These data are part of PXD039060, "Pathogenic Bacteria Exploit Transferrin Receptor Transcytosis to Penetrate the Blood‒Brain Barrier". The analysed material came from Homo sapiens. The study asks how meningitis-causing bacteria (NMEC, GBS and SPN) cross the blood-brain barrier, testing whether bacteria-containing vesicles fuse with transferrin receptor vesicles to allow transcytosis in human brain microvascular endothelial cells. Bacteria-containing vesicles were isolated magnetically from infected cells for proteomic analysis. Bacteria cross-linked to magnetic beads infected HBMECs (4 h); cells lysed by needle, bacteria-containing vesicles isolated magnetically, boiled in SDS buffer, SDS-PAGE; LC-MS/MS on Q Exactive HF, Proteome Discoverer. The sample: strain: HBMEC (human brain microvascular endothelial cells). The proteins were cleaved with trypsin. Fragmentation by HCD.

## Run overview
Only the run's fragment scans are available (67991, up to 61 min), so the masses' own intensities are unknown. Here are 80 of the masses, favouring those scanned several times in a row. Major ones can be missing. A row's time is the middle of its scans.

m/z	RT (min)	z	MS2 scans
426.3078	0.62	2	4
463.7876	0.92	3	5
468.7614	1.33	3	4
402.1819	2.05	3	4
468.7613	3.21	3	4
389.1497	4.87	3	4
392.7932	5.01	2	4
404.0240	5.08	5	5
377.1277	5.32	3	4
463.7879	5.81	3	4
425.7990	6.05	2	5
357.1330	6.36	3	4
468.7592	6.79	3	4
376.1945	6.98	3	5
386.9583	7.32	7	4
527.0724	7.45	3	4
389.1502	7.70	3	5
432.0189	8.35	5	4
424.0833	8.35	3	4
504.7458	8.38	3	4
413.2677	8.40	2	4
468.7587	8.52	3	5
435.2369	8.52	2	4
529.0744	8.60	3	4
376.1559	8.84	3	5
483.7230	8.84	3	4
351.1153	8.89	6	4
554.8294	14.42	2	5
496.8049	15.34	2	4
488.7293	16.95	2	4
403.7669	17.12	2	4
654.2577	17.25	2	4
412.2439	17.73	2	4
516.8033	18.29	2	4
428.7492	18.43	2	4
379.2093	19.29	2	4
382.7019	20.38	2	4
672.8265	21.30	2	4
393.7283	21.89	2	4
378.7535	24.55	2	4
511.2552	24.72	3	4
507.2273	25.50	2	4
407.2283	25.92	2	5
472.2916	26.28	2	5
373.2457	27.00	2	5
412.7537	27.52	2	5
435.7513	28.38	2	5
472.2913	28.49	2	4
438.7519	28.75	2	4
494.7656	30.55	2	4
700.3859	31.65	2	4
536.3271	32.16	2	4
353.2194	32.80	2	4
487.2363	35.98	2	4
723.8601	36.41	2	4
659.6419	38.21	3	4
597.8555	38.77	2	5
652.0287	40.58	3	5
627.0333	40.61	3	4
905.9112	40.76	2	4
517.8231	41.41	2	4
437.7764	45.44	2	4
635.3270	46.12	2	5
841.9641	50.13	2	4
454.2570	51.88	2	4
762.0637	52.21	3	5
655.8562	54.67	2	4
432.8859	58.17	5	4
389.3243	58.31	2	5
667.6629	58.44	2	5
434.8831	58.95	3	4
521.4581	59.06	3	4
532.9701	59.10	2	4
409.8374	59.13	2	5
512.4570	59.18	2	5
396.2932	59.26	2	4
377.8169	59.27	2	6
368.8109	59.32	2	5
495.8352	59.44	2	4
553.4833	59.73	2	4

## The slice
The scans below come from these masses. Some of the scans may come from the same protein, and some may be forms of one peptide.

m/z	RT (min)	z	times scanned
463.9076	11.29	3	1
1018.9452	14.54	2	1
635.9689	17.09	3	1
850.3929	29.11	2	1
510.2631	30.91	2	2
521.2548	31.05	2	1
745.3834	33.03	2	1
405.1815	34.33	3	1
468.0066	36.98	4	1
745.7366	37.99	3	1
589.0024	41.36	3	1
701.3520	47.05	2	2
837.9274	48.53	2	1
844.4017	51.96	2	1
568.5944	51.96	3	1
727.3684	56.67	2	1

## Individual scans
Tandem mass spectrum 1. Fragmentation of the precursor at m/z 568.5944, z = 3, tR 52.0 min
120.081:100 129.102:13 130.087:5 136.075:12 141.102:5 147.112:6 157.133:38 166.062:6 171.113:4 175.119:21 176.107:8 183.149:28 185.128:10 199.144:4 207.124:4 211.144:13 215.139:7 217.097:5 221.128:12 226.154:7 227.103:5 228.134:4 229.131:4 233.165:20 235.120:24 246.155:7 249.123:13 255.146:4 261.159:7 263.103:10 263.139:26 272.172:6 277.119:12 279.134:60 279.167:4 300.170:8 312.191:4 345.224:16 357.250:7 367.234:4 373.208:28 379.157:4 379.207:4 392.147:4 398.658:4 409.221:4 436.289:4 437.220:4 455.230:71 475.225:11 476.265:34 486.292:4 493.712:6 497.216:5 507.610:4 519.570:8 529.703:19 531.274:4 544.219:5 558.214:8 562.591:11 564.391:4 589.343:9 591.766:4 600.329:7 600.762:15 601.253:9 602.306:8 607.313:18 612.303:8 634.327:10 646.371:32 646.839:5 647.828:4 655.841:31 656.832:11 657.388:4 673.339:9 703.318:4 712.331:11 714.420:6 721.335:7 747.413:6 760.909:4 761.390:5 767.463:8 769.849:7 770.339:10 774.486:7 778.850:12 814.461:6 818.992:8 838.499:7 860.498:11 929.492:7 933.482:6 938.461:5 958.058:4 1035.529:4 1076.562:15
Ions assigned:
| m/z | ion |
|---|---|
| 175.12 | y1 |
| 246.16 | y2 |
| 345.22 | y3 |
| 476.27 | y4 |
| 589.34 | y5 |
| 646.37 | y6 |
| 761.39 | y7 |
| 656.83 | y12++ |
| 721.34 | y13++ |
| 778.85 | y14++ |
| 519.57 | y14+++ |
| 263.10 | b2 |
| 392.15 | b3 |
| 229.13 | y2-NH3 |
| 591.77 | y11-NH3++ |
| 712.33 | y13-H2O++ |
| 769.85 | y14-H2O++ |
| 770.34 | y14-NH3++ |
| 562.59 | prec-H2O+++ |
| 120.08 | immonium F |
Suggested sequence: FDEILEASDGIMVAR, carrying a potassium ion in place of a proton (+37.956 Da) at an undetermined site (high)

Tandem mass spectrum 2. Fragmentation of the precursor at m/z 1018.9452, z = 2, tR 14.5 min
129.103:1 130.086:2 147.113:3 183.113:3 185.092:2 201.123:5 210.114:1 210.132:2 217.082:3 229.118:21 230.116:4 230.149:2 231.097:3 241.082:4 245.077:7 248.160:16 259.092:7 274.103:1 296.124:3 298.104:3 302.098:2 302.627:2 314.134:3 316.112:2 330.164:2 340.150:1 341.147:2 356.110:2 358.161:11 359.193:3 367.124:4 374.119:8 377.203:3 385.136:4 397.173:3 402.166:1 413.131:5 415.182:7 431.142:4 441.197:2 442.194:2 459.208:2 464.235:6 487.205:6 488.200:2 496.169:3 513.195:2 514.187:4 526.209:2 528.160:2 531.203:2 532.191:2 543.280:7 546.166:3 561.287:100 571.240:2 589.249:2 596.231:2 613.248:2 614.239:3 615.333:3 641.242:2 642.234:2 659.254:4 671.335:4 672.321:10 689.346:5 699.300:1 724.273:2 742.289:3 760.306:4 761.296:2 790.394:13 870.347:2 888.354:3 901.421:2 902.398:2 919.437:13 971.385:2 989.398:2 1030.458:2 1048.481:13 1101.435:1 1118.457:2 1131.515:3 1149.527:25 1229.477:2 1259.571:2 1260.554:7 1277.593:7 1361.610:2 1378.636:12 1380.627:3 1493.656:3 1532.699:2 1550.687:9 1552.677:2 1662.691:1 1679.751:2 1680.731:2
Ions assigned:
| m/z | ion |
|---|---|
| 147.11 | y1 |
| 1277.59 | y11 |
| 1493.66 | y13 |
| 245.08 | b2 |
| 358.16 | b3 |
| 760.31 | b7 |
| 129.10 | y1-H2O |
| 130.09 | y1-NH3 |
| 1259.57 | y11-H2O |
| 1260.55 | y11-NH3 |
| 1662.69 | y15-NH3 |
| 340.15 | b3-H2O |
| 526.21 | b5-H2O |
| 742.29 | b7-H2O |
| 217.08 | a2 |
| 330.16 | a3 |
Suggested sequence: EDIDAESSFSLNM[Oxidation]NFSSK (high)

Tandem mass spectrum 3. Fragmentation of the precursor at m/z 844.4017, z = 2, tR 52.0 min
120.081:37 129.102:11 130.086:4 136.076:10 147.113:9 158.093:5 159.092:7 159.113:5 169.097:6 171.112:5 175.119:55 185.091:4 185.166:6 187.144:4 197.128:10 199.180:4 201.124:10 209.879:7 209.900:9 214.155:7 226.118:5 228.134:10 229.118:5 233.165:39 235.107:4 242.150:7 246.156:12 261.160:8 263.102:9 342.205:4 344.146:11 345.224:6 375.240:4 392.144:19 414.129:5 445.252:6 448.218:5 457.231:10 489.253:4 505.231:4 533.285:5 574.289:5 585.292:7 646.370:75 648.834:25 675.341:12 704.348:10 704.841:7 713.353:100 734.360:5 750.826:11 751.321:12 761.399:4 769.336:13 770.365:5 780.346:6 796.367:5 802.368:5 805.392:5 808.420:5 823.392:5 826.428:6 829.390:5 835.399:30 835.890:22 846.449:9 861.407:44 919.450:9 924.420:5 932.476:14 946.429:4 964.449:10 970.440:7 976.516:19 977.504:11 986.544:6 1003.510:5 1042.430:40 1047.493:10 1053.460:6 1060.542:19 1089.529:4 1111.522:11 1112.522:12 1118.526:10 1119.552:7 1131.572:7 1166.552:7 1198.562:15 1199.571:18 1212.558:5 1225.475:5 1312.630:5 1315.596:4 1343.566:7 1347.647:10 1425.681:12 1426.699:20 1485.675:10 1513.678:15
Against scan 1, this peptide measures about 15.97 Da lighter. Recurring here: that scan's b2, b3, y1, y2, y3, y6 and y7. Moved by the same mass, divided by the ion's charge: scan 1's y12++ to 648.83, y13++ to 713.35.
Ions assigned:
| m/z | ion |
|---|---|
| 175.12 | y1 |
| 246.16 | y2 |
| 345.22 | y3 |
| 646.37 | y6 |
| 761.40 | y7 |
| 648.83 | y12++ |
| 1425.68 | y13 |
| 713.35 | y13++ |
| 263.10 | b2 |
| 392.14 | b3 |
| 505.23 | b4 |
| 769.34 | b6 |
| 1042.43 | b9 |
| 1212.56 | b11 |
| 1343.57 | b12 |
| 1513.68 | b14 |
| 158.09 | y1-NH3 |
| 1053.46 | y10-NH3 |
| 1166.55 | y11-NH3 |
| 704.35 | y13-H2O++ |
| 704.84 | y13-NH3++ |
| 751.32 | b6-H2O |
| 235.11 | a2 |
| 835.40 | prec-H2O++ |
| 835.89 | prec-NH3++ |
| 171.11 | int GI |
| 120.08 | immonium F |
Suggested sequence: FDEILEASDGIMVAR + a sodium ion in place of a proton (+21.982 Da) (site open) (high)

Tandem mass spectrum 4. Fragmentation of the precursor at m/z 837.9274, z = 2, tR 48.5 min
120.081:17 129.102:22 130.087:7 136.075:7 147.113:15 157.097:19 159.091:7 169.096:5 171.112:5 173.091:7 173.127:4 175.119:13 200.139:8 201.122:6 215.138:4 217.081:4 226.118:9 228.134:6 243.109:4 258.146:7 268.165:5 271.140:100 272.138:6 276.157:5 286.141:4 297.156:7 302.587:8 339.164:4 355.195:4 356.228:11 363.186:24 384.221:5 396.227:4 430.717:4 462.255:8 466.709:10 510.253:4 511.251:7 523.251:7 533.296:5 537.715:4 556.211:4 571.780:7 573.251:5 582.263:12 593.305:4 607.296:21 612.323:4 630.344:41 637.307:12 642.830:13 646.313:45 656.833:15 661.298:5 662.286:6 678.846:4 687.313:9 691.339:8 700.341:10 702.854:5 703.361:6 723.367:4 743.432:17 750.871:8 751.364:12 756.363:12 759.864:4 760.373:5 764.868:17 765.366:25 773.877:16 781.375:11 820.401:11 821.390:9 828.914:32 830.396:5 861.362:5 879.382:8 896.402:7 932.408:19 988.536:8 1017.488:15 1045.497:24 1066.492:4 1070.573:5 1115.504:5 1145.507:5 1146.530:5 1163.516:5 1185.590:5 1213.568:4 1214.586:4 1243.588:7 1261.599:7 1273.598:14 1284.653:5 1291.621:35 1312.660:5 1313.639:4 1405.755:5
Ions assigned:
| m/z | ion |
|---|---|
| 147.11 | y1 |
| 276.16 | y2 |
| 363.19 | y3 |
| 462.26 | y4 |
| 533.30 | y5 |
| 630.34 | y6 |
| 743.43 | y7 |
| 896.40 | y8 |
| 1066.49 | y10 |
| 1291.62 | y13 |
| 646.31 | y13++ |
| 702.85 | y14++ |
| 157.10 | b2 |
| 271.14 | b3 |
| 384.22 | b4 |
| 932.41 | b10 |
| 1045.50 | b11 |
| 1312.66 | b14 |
| 130.09 | y1-NH3 |
| 258.15 | y2-H2O |
| 879.38 | y8-NH3 |
| 1273.60 | y13-H2O |
| 637.31 | y13-H2O++ |
| 750.87 | y15-H2O++ |
| 751.36 | y15-NH3++ |
| 129.10 | a2 |
| 356.23 | a4 |
| 1284.65 | a14 |
| 828.91 | prec-H2O++ |
| 169.10 | int PA |
| 171.11 | int AV |
| 200.14 | int NL-CO |
| 217.08 | int SE |
| 226.12 | int PGA |
| 228.13 | int NL |
| 268.17 | int LPG |
| 297.16 | int PGAA |
| 355.20 | int PAVS |
| 703.36 | y14++ M+1 |
Suggested sequence: GVNLPGAAVDLPAVSEK and a calcium ion in place of two protons (+37.947 Da), position not fixed by the fragments (high)

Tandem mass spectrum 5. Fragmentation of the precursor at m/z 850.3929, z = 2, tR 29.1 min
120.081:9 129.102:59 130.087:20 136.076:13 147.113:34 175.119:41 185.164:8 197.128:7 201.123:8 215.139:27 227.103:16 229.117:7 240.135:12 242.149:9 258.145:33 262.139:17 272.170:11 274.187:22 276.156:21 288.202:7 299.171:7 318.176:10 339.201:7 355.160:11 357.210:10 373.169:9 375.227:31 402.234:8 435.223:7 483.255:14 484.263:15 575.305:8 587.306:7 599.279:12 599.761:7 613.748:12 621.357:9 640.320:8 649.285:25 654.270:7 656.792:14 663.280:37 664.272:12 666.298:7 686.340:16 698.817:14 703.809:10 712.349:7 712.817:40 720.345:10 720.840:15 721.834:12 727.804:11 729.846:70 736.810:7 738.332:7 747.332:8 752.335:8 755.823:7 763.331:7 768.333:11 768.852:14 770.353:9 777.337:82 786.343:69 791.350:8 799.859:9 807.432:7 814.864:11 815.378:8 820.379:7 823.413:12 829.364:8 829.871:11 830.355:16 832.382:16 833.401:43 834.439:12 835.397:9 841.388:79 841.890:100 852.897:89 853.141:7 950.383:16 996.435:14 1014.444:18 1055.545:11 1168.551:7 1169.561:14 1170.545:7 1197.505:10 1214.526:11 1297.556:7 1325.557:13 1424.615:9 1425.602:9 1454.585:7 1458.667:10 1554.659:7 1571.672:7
Ions assigned:
| m/z | ion |
|---|---|
| 147.11 | y1 |
| 276.16 | y2 |
| 375.23 | y3 |
| 621.36 | y5 |
| 1014.44 | y8 |
| 1214.53 | y10 |
| 736.81 | y12++ |
| 1571.67 | y13 |
| 786.34 | y13++ |
| 357.21 | b3 |
| 686.34 | b6 |
| 950.38 | b8 |
| 613.75 | b10++ |
| 1325.56 | b11 |
| 663.28 | b11++ |
| 1424.62 | b12 |
| 712.82 | b12++ |
| 777.34 | b13++ |
| 129.10 | y1-H2O |
| 130.09 | y1-NH3 |
| 258.15 | y2-H2O |
| 996.44 | y8-H2O |
| 1197.51 | y10-NH3 |
| 1454.59 | y12-H2O |
| 727.80 | y12-H2O++ |
| 1554.66 | y13-NH3 |
| 339.20 | b3-H2O |
| 654.27 | b11-H2O++ |
| 703.81 | b12-H2O++ |
| 768.33 | b13-H2O++ |
| 1297.56 | a11 |
| 841.39 | prec-H2O++ |
| 201.12 | int VE-CO |
| 227.10 | int EP |
| 229.12 | int VE |
| 120.08 | immonium F |
| 841.89 | prec-H2O++ M+1 |
Suggested sequence: KVEEAEPEEFVVEK, carrying a calcium ion in place of two protons (+37.947 Da) at an undetermined site (high)

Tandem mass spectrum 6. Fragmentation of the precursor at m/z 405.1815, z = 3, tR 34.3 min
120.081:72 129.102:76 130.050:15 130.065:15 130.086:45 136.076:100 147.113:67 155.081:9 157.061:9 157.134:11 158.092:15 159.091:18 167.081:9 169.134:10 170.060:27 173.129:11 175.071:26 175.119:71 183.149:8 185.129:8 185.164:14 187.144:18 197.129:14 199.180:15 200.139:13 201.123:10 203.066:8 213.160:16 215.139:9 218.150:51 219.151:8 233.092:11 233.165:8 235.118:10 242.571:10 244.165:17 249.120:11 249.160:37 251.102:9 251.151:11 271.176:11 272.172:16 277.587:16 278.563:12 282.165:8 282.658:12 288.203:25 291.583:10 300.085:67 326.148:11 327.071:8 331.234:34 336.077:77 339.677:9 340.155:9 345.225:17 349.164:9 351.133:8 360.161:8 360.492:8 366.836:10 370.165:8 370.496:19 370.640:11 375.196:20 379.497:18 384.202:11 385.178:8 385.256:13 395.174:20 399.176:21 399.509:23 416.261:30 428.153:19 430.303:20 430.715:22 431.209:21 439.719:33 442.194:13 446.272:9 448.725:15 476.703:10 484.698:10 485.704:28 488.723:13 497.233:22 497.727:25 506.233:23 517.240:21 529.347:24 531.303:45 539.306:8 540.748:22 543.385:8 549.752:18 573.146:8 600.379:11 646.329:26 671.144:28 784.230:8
Ions assigned:
| m/z | ion |
|---|---|
| 147.11 | y1 |
| 218.15 | y2 |
| 331.23 | y3 |
| 430.30 | y4 |
| 543.39 | y5 |
| 448.73 | y8++ |
| 506.23 | y9++ |
| 549.75 | y10++ |
| 366.84 | y10+++ |
| 203.07 | b2 |
| 671.14 | b6 |
| 784.23 | b7 |
| 129.10 | y1-H2O |
| 130.09 | y1-NH3 |
| 200.14 | y2-H2O |
| 201.12 | y2-NH3 |
| 439.72 | y8-H2O++ |
| 497.23 | y9-H2O++ |
| 497.73 | y9-NH3++ |
| 540.75 | y10-H2O++ |
| 300.09 | b3-H2O |
| 175.07 | a2 |
| 399.18 | prec-H2O+++ |
| 399.51 | prec-NH3+++ |
Suggested sequence: DSDEADLVLAK + a calcium ion in place of two protons (+37.947 Da) (site open) (high)

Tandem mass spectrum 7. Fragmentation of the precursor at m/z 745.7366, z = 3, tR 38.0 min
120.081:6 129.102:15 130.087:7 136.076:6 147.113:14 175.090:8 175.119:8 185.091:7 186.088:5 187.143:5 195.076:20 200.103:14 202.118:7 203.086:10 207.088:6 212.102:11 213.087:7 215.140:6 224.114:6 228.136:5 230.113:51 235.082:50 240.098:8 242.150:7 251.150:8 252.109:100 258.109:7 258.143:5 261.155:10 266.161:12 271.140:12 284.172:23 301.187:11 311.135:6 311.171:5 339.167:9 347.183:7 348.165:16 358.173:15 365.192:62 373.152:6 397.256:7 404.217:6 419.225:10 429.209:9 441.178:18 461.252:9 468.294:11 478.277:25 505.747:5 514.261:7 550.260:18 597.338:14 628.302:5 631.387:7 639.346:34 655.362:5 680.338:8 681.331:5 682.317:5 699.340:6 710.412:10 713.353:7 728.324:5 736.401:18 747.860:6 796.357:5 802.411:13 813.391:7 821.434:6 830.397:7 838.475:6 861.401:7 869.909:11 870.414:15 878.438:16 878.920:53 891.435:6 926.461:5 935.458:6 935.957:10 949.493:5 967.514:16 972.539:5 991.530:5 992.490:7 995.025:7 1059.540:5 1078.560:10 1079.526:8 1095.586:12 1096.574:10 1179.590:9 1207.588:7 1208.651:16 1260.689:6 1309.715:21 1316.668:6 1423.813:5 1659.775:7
Ions assigned:
| m/z | ion |
|---|---|
| 147.11 | y1 |
| 284.17 | y2 |
| 397.26 | y3 |
| 468.29 | y4 |
| 597.34 | y5 |
| 710.41 | y6 |
| 838.48 | y7 |
| 967.51 | y8 |
| 1095.59 | y9 |
| 1208.65 | y10 |
| 1309.72 | y11 |
| 655.36 | y11++ |
| 230.11 | b2 |
| 358.17 | b3 |
| 429.21 | b4 |
| 628.30 | b6 |
| 699.34 | b7 |
| 813.39 | b8 |
| 926.46 | b9 |
| 129.10 | y1-H2O |
| 130.09 | y1-NH3 |
| 266.16 | y2-H2O |
| 949.49 | y8-H2O |
| 1078.56 | y9-NH3 |
| 995.03 | y18-NH3++ |
| 212.10 | b2-H2O |
| 213.09 | b2-NH3 |
| 681.33 | b7-H2O |
| 682.32 | b7-NH3 |
| 796.36 | b8-NH3 |
| 202.12 | a2 |
| 271.14 | int QAA |
Suggested sequence: TQQAAQANITLQEQIEAIHK (high)

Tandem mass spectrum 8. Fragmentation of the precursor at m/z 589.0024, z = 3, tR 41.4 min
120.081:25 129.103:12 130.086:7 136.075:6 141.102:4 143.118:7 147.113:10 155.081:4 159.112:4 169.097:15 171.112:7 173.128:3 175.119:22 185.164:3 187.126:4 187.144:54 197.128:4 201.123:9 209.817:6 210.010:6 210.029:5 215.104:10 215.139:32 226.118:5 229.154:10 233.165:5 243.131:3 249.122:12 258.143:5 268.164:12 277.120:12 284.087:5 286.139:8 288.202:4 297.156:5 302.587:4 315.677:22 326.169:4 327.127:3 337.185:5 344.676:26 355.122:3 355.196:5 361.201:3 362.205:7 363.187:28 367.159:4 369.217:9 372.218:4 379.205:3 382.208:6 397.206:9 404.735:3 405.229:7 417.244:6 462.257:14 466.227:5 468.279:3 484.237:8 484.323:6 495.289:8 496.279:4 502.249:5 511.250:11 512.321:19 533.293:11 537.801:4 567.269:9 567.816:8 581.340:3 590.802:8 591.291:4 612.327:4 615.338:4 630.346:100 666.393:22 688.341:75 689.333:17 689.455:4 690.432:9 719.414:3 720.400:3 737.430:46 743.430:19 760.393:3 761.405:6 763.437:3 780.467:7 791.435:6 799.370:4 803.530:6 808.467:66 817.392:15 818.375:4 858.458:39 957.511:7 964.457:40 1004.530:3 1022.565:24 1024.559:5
Against scan 4, the neutral mass is about 90.15 Da heavier. The peaks in common include that scan's y1, y3, y4, y5, y6 and y7. Moved by the same mass: that scan's b10 to 1022.57 (b11 here).
Ions assigned:
| m/z | ion |
|---|---|
| 147.11 | y1 |
| 363.19 | y3 |
| 462.26 | y4 |
| 533.29 | y5 |
| 630.35 | y6 |
| 315.68 | y6++ |
| 743.43 | y7 |
| 372.22 | y7++ |
| 858.46 | y8 |
| 512.32 | b5 |
| 666.39 | b7 |
| 737.43 | b8 |
| 369.22 | b8++ |
| 808.47 | b9 |
| 404.74 | b9++ |
| 1022.57 | b11 |
| 129.10 | y1-H2O |
| 130.09 | y1-NH3 |
| 258.14 | y2-H2O |
| 169.10 | b2-NH3 |
| 268.16 | b3-NH3 |
| 382.21 | b4-NH3 |
| 495.29 | b5-NH3 |
| 719.41 | b8-H2O |
| 720.40 | b8-NH3 |
| 791.44 | b9-NH3 |
| 484.32 | a5 |
| 143.12 | int AV-CO |
| 155.08 | int PG |
| 171.11 | int AV |
| 215.10 | int VD |
| 226.12 | int PGA |
| 286.14 | int AVD |
| 297.16 | int PGAA |
| 326.17 | int DLP |
| 355.20 | int PAVS |
| 397.21 | int DLPA |
| 484.24 | int PAVSE |
| 511.25 | int PGAAVD |
Suggested sequence: KGVNLPGAAVDLPAVSEK (very high)

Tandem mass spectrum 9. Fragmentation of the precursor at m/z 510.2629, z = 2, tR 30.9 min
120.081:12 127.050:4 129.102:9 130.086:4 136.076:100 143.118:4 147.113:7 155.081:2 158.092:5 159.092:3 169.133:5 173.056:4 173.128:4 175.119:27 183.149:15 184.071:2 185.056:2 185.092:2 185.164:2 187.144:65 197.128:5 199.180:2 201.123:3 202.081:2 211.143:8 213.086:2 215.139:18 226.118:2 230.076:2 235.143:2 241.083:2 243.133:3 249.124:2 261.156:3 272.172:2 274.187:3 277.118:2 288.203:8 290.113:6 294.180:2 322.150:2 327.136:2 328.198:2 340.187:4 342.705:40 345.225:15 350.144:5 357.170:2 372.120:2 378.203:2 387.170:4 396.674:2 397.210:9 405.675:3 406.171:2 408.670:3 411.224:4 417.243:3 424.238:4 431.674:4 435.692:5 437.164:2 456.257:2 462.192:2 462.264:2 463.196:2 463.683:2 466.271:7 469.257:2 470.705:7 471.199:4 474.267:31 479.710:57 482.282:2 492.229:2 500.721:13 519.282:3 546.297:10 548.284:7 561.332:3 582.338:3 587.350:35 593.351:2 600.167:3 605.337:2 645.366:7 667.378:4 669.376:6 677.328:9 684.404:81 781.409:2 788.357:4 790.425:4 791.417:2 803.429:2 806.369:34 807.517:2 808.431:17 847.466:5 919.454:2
Ions assigned:
| m/z | ion |
|---|---|
| 175.12 | y1 |
| 274.19 | y2 |
| 345.23 | y3 |
| 474.27 | y4 |
| 587.35 | y5 |
| 294.18 | y5++ |
| 684.40 | y6 |
| 342.71 | y6++ |
| 847.47 | y7 |
| 424.24 | y7++ |
| 173.06 | b2 |
| 158.09 | y1-NH3 |
| 328.20 | y3-NH3 |
| 456.26 | y4-H2O |
| 667.38 | y6-NH3 |
| 183.15 | int PL-CO |
| 211.14 | int PL |
| 215.14 | int LE-CO |
| 243.13 | int LE |
| 340.19 | int PLE |
| 411.22 | int PLEA |
| 136.08 | immonium Y |
Suggested sequence: GDYPLEAVR (very high)

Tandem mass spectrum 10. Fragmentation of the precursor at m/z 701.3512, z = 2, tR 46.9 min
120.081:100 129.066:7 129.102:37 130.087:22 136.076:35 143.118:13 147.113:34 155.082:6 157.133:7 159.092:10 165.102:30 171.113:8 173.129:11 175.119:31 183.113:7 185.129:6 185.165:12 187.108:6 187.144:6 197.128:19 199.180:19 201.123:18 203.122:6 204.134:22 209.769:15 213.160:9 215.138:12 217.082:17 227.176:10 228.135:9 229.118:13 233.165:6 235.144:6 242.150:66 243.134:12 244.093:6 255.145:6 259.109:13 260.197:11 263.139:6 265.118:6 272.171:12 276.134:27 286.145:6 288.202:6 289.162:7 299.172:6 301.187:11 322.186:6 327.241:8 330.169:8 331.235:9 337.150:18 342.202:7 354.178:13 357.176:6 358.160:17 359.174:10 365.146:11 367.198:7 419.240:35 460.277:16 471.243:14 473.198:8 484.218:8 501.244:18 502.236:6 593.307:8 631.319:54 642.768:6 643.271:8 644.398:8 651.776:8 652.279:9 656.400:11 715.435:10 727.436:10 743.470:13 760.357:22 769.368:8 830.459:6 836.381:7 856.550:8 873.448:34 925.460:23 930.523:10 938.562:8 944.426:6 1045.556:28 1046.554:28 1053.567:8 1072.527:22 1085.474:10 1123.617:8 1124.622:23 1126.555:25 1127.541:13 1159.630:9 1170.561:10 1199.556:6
Ions assigned:
| m/z | ion |
|---|---|
| 147.11 | y1 |
| 204.13 | y2 |
| 769.37 | y7 |
| 925.46 | y9 |
| 1072.53 | y10 |
| 593.31 | y11++ |
| 217.08 | b2 |
| 330.17 | b3 |
| 1085.47 | b10 |
| 129.10 | y1-H2O |
| 130.09 | y1-NH3 |
| 187.11 | y2-NH3 |
| 120.08 | immonium F |
Suggested sequence: TDIFGVEETAIGK plus a sodium ion in place of a proton (+21.982 Da), site not determined (high)

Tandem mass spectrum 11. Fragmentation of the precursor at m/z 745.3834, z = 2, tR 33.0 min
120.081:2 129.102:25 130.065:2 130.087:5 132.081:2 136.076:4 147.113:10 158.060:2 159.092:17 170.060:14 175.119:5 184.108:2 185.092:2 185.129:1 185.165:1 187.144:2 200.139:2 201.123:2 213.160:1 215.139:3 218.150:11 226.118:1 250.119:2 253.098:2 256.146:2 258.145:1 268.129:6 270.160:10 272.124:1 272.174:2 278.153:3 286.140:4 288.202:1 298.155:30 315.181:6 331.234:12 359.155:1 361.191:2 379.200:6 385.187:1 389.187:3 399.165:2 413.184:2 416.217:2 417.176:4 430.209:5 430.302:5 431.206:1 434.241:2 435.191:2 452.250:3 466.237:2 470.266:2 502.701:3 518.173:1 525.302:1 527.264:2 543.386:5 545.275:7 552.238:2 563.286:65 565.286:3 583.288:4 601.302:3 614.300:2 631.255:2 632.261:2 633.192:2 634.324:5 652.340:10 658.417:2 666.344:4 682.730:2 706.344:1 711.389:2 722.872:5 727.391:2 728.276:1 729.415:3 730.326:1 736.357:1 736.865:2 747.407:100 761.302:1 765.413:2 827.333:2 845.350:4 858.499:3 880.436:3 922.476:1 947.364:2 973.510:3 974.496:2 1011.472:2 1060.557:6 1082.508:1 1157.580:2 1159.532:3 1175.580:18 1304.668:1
Compared with scan 6, the neutral mass is about 276.23 Da heavier. The peaks in common include scan 6's y1, y2, y3, y4 and y5. Shifted by that mass: that scan's b6 to 947.36 (b8 here).
Ions assigned:
| m/z | ion |
|---|---|
| 147.11 | y1 |
| 218.15 | y2 |
| 331.23 | y3 |
| 430.30 | y4 |
| 543.39 | y5 |
| 658.42 | y6 |
| 858.50 | y8 |
| 973.51 | y9 |
| 1060.56 | y10 |
| 1175.58 | y11 |
| 652.34 | y12++ |
| 315.18 | b2 |
| 430.21 | b3 |
| 632.26 | b5 |
| 761.30 | b6 |
| 947.36 | b8 |
| 1159.53 | b10 |
| 129.10 | y1-H2O |
| 130.09 | y1-NH3 |
| 200.14 | y2-H2O |
| 201.12 | y2-NH3 |
| 1157.58 | y11-H2O |
| 298.16 | b2-NH3 |
| 413.18 | b3-NH3 |
| 736.87 | prec-NH3++ |
| 159.09 | immonium W |
Suggested sequence: WKDSDEADLVLAK (very high)

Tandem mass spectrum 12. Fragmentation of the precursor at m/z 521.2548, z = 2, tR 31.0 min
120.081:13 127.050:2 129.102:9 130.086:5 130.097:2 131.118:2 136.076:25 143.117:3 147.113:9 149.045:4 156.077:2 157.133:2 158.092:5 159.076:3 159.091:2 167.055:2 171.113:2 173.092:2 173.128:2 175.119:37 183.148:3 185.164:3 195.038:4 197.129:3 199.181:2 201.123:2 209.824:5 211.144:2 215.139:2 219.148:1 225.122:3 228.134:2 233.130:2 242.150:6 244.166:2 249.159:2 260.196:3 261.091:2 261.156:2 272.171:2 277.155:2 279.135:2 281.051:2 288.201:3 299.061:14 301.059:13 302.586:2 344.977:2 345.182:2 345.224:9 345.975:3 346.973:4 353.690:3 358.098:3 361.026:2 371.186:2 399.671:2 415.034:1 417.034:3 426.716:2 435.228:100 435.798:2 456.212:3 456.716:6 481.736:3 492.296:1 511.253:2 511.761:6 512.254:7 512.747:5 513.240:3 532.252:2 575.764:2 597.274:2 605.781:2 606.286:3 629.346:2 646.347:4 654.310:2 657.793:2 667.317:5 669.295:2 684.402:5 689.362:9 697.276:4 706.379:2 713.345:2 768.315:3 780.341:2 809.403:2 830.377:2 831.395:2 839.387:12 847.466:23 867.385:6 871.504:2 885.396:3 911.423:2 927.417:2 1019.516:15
Compared with scan 9, this peptide measures about 21.98 Da heavier. The peaks in common include scan 9's y1, y3, y6 and y7. Shifted by that mass: scan 9's b2 to 195.04.
Ions assigned:
| m/z | ion |
|---|---|
| 175.12 | y1 |
| 345.22 | y3 |
| 684.40 | y6 |
| 847.47 | y7 |
| 195.04 | b2 |
| 358.10 | b3 |
| 697.28 | b6 |
| 768.32 | b7 |
| 867.39 | b8 |
| 158.09 | y1-NH3 |
| 839.39 | a8 |
| 136.08 | immonium Y |
Suggested sequence: GDYPLEAVR and a sodium ion in place of a proton (+21.982 Da), position not fixed by the fragments (high)

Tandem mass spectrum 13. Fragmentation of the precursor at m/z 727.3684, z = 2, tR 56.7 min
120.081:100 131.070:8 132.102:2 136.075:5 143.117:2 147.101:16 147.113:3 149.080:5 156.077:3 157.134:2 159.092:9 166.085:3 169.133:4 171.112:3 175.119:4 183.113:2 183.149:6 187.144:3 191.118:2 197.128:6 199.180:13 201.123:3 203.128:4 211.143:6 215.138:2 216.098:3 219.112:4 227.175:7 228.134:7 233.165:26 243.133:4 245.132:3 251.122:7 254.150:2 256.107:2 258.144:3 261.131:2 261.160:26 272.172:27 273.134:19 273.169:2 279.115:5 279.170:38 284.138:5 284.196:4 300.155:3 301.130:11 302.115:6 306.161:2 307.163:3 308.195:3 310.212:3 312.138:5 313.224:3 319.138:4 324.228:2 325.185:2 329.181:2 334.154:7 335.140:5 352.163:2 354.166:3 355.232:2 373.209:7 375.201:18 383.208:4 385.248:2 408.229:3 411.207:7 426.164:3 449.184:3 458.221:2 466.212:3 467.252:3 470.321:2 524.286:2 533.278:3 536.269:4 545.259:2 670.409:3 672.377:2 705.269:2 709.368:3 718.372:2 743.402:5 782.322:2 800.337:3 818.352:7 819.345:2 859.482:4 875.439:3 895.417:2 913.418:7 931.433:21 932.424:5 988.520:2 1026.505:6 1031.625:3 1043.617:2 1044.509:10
Ions assigned:
| m/z | ion |
|---|---|
| 132.10 | y1 |
| 279.17 | y2 |
| 709.37 | y6 |
| 227.18 | b2 |
| 284.20 | b3 |
| 355.23 | b4 |
| 931.43 | b10 |
| 1044.51 | b11 |
| 261.16 | y2-H2O |
| 913.42 | b10-H2O |
| 1026.51 | b11-H2O |
| 199.18 | a2 |
| 300.16 | int GEL |
| 120.08 | immonium F |
Suggested sequence: IIGATDSSGELMFL (very high)

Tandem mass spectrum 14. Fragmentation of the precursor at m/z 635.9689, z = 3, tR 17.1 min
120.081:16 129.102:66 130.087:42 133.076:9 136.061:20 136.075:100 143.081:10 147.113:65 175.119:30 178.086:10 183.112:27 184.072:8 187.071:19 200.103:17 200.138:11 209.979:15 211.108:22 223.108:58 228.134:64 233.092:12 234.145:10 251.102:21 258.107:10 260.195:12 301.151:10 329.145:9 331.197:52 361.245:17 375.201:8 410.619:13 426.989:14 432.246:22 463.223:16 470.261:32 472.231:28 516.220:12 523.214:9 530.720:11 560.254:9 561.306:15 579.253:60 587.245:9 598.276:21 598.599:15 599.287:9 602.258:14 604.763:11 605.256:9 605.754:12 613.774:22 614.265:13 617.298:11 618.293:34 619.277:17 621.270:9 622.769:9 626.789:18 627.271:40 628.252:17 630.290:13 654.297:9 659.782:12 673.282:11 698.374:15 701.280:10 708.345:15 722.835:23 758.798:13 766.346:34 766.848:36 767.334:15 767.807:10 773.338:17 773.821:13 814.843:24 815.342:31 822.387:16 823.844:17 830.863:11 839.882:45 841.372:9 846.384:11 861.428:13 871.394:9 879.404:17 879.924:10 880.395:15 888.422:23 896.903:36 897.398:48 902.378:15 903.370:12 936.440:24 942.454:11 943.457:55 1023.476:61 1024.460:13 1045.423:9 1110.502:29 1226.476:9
Ions assigned:
| m/z | ion |
|---|---|
| 147.11 | y1 |
| 260.20 | y2 |
| 361.25 | y3 |
| 698.37 | y6 |
| 654.30 | y11++ |
| 722.84 | y12++ |
| 766.35 | y13++ |
| 839.88 | y14++ |
| 560.25 | y14+++ |
| 896.90 | y15++ |
| 228.13 | b2 |
| 375.20 | b3 |
| 599.29 | b5 |
| 604.76 | b10++ |
| 673.28 | b11++ |
| 773.34 | b13++ |
| 823.84 | b14++ |
| 880.40 | b15++ |
| 129.10 | y1-H2O |
| 130.09 | y1-NH3 |
| 830.86 | y14-H2O++ |
| 211.11 | b2-NH3 |
| 814.84 | b14-H2O++ |
| 815.34 | b14-NH3++ |
| 871.39 | b15-H2O++ |
| 200.14 | a2 |
| 630.29 | prec-NH3+++ |
| 120.08 | immonium F |
| 136.08 | immonium Y |
| 766.85 | y13++ M+1 |
| 897.40 | y15++ M+1 |
Suggested sequence: LNFSHGTHEYHAETIK with a sodium ion in place of a proton (+21.982 Da); the site is not settled (high)

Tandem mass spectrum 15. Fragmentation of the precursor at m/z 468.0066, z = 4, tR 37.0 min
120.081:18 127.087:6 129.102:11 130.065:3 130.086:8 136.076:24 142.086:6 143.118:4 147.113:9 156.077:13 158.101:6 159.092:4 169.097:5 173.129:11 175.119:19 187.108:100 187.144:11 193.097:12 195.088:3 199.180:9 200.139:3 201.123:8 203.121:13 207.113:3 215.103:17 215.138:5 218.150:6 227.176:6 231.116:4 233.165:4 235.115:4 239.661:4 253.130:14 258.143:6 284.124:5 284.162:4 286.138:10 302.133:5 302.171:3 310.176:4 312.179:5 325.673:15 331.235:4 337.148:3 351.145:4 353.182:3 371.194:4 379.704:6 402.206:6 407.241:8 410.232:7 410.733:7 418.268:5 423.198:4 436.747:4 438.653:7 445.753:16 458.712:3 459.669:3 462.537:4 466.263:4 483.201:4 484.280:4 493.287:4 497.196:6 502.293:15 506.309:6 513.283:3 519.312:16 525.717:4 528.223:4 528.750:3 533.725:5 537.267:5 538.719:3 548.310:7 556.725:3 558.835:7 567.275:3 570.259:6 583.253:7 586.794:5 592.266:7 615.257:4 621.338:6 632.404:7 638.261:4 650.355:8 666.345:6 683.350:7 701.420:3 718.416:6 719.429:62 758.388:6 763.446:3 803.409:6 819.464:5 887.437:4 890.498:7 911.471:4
Ions assigned:
| m/z | ion |
|---|---|
| 147.11 | y1 |
| 310.18 | y2 |
| 567.28 | y4 |
| 666.35 | y5 |
| 803.41 | y6 |
| 402.21 | y6++ |
| 407.24 | b4 |
| 506.31 | b5 |
| 410.73 | b8++ |
| 129.10 | y1-H2O |
| 130.09 | y1-NH3 |
| 120.08 | immonium F |
| 136.08 | immonium Y |
Suggested sequence: VIHGVINSFVHVEQYK (high)
Another precursor seems to contribute: DVSLTSLAK, 2+, precursor 467.27. Ions: b2 215.10, y2 218.15, b3 302.13, y3 331.24, y4 418.27, y5 519.31, y7 719.43

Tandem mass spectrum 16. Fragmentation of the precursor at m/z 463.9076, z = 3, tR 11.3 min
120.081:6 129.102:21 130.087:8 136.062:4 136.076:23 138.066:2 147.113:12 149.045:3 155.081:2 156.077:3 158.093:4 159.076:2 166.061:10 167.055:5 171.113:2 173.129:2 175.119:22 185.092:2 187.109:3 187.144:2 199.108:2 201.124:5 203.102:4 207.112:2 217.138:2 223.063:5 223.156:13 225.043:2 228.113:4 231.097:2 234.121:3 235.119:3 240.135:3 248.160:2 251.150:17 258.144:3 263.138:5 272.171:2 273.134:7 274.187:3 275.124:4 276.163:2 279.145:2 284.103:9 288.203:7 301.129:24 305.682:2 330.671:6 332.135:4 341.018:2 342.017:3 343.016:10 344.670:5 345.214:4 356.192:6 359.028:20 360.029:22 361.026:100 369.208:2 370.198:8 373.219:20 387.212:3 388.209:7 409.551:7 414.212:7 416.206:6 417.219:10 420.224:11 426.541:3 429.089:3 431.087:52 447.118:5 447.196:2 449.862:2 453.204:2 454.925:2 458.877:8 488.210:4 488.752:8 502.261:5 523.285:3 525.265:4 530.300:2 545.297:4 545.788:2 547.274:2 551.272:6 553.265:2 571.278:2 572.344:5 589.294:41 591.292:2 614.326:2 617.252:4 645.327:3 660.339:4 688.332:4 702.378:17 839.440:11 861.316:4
Ions assigned:
| m/z | ion |
|---|---|
| 175.12 | y1 |
| 373.22 | y3 |
| 502.26 | y4 |
| 589.29 | y5 |
| 702.38 | y6 |
| 839.44 | y7 |
| 420.22 | y7++ |
| 488.75 | y8++ |
| 545.30 | y9++ |
| 409.55 | y10+++ |
| 301.13 | b2 |
| 414.21 | b3 |
| 551.27 | b4 |
| 688.33 | b5 |
| 344.67 | b5++ |
| 158.09 | y1-NH3 |
| 356.19 | y3-NH3 |
| 571.28 | y5-H2O |
| 273.13 | a2 |
| 660.34 | a5 |
| 388.21 | int HIH |
| 525.27 | int HIHH |
| 136.08 | immonium Y |
Suggested sequence: YHIHHISEPTR (very high)

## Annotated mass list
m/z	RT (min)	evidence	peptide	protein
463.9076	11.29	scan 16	YHIHHISEPTR	PTPN13
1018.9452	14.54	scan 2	EDIDAESSFSLNM[Oxidation]NFSSK	CUL2
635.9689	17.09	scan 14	LNFSHGTHEYHAETIK + a sodium ion in place of a proton (+21.982 Da) (site open)	PKM
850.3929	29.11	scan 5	KVEEAEPEEFVVEK and a calcium ion in place of two protons (+37.947 Da), position not fixed by the fragments	CBX3
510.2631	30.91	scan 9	GDYPLEAVR	PKM
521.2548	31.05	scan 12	GDYPLEAVR, carrying a sodium ion in place of a proton (+21.982 Da) at an undetermined site	PKM
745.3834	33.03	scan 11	WKDSDEADLVLAK	CBX3
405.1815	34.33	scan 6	DSDEADLVLAK, carrying a calcium ion in place of two protons (+37.947 Da) at an undetermined site	CBX3
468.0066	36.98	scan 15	VIHGVINSFVHVEQYK	CUL2
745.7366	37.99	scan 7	TQQAAQANITLQEQIEAIHK	SF3A1
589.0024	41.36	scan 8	KGVNLPGAAVDLPAVSEK	PKM
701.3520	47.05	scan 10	TDIFGVEETAIGK with a sodium ion in place of a proton (+21.982 Da); the site is not settled	SF3A1
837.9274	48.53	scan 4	GVNLPGAAVDLPAVSEK and a calcium ion in place of two protons (+37.947 Da), position not fixed by the fragments	PKM
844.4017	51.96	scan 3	FDEILEASDGIMVAR plus a sodium ion in place of a proton (+21.982 Da), site not determined	PKM
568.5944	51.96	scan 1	FDEILEASDGIMVAR plus a potassium ion in place of a proton (+37.956 Da), site not determined	PKM
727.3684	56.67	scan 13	IIGATDSSGELMFL	CBX3 (or a close relative)

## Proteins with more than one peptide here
- Scans 1, 3, 4, 8, 9, 12 and 14: 5 peptides of Pyruvate kinase PKM (PKM, P14618). These scans cover residues 74-89, 207-224, 280-294 and 368-376 of its 531 residues.
- Scans 2 and 15: 2 peptides of Cullin-2 (CUL2, Q13617). These scans cover residues 180-195 and 630-647 of its 745 residues.
- Scans 5, 6, 11 and 13: 4 peptides of Chromobox protein homolog 3 (CBX3, Q13185). These scans cover residues 21-34, 126-139 and 142-154 of its 183 residues. 1 of the peptides could also come from a close relative.
- Scans 7 and 10: 2 peptides of Splicing factor 3A subunit 1 (SF3A1, Q15459). These scans cover residues 474-486 and 512-531 of its 793 residues.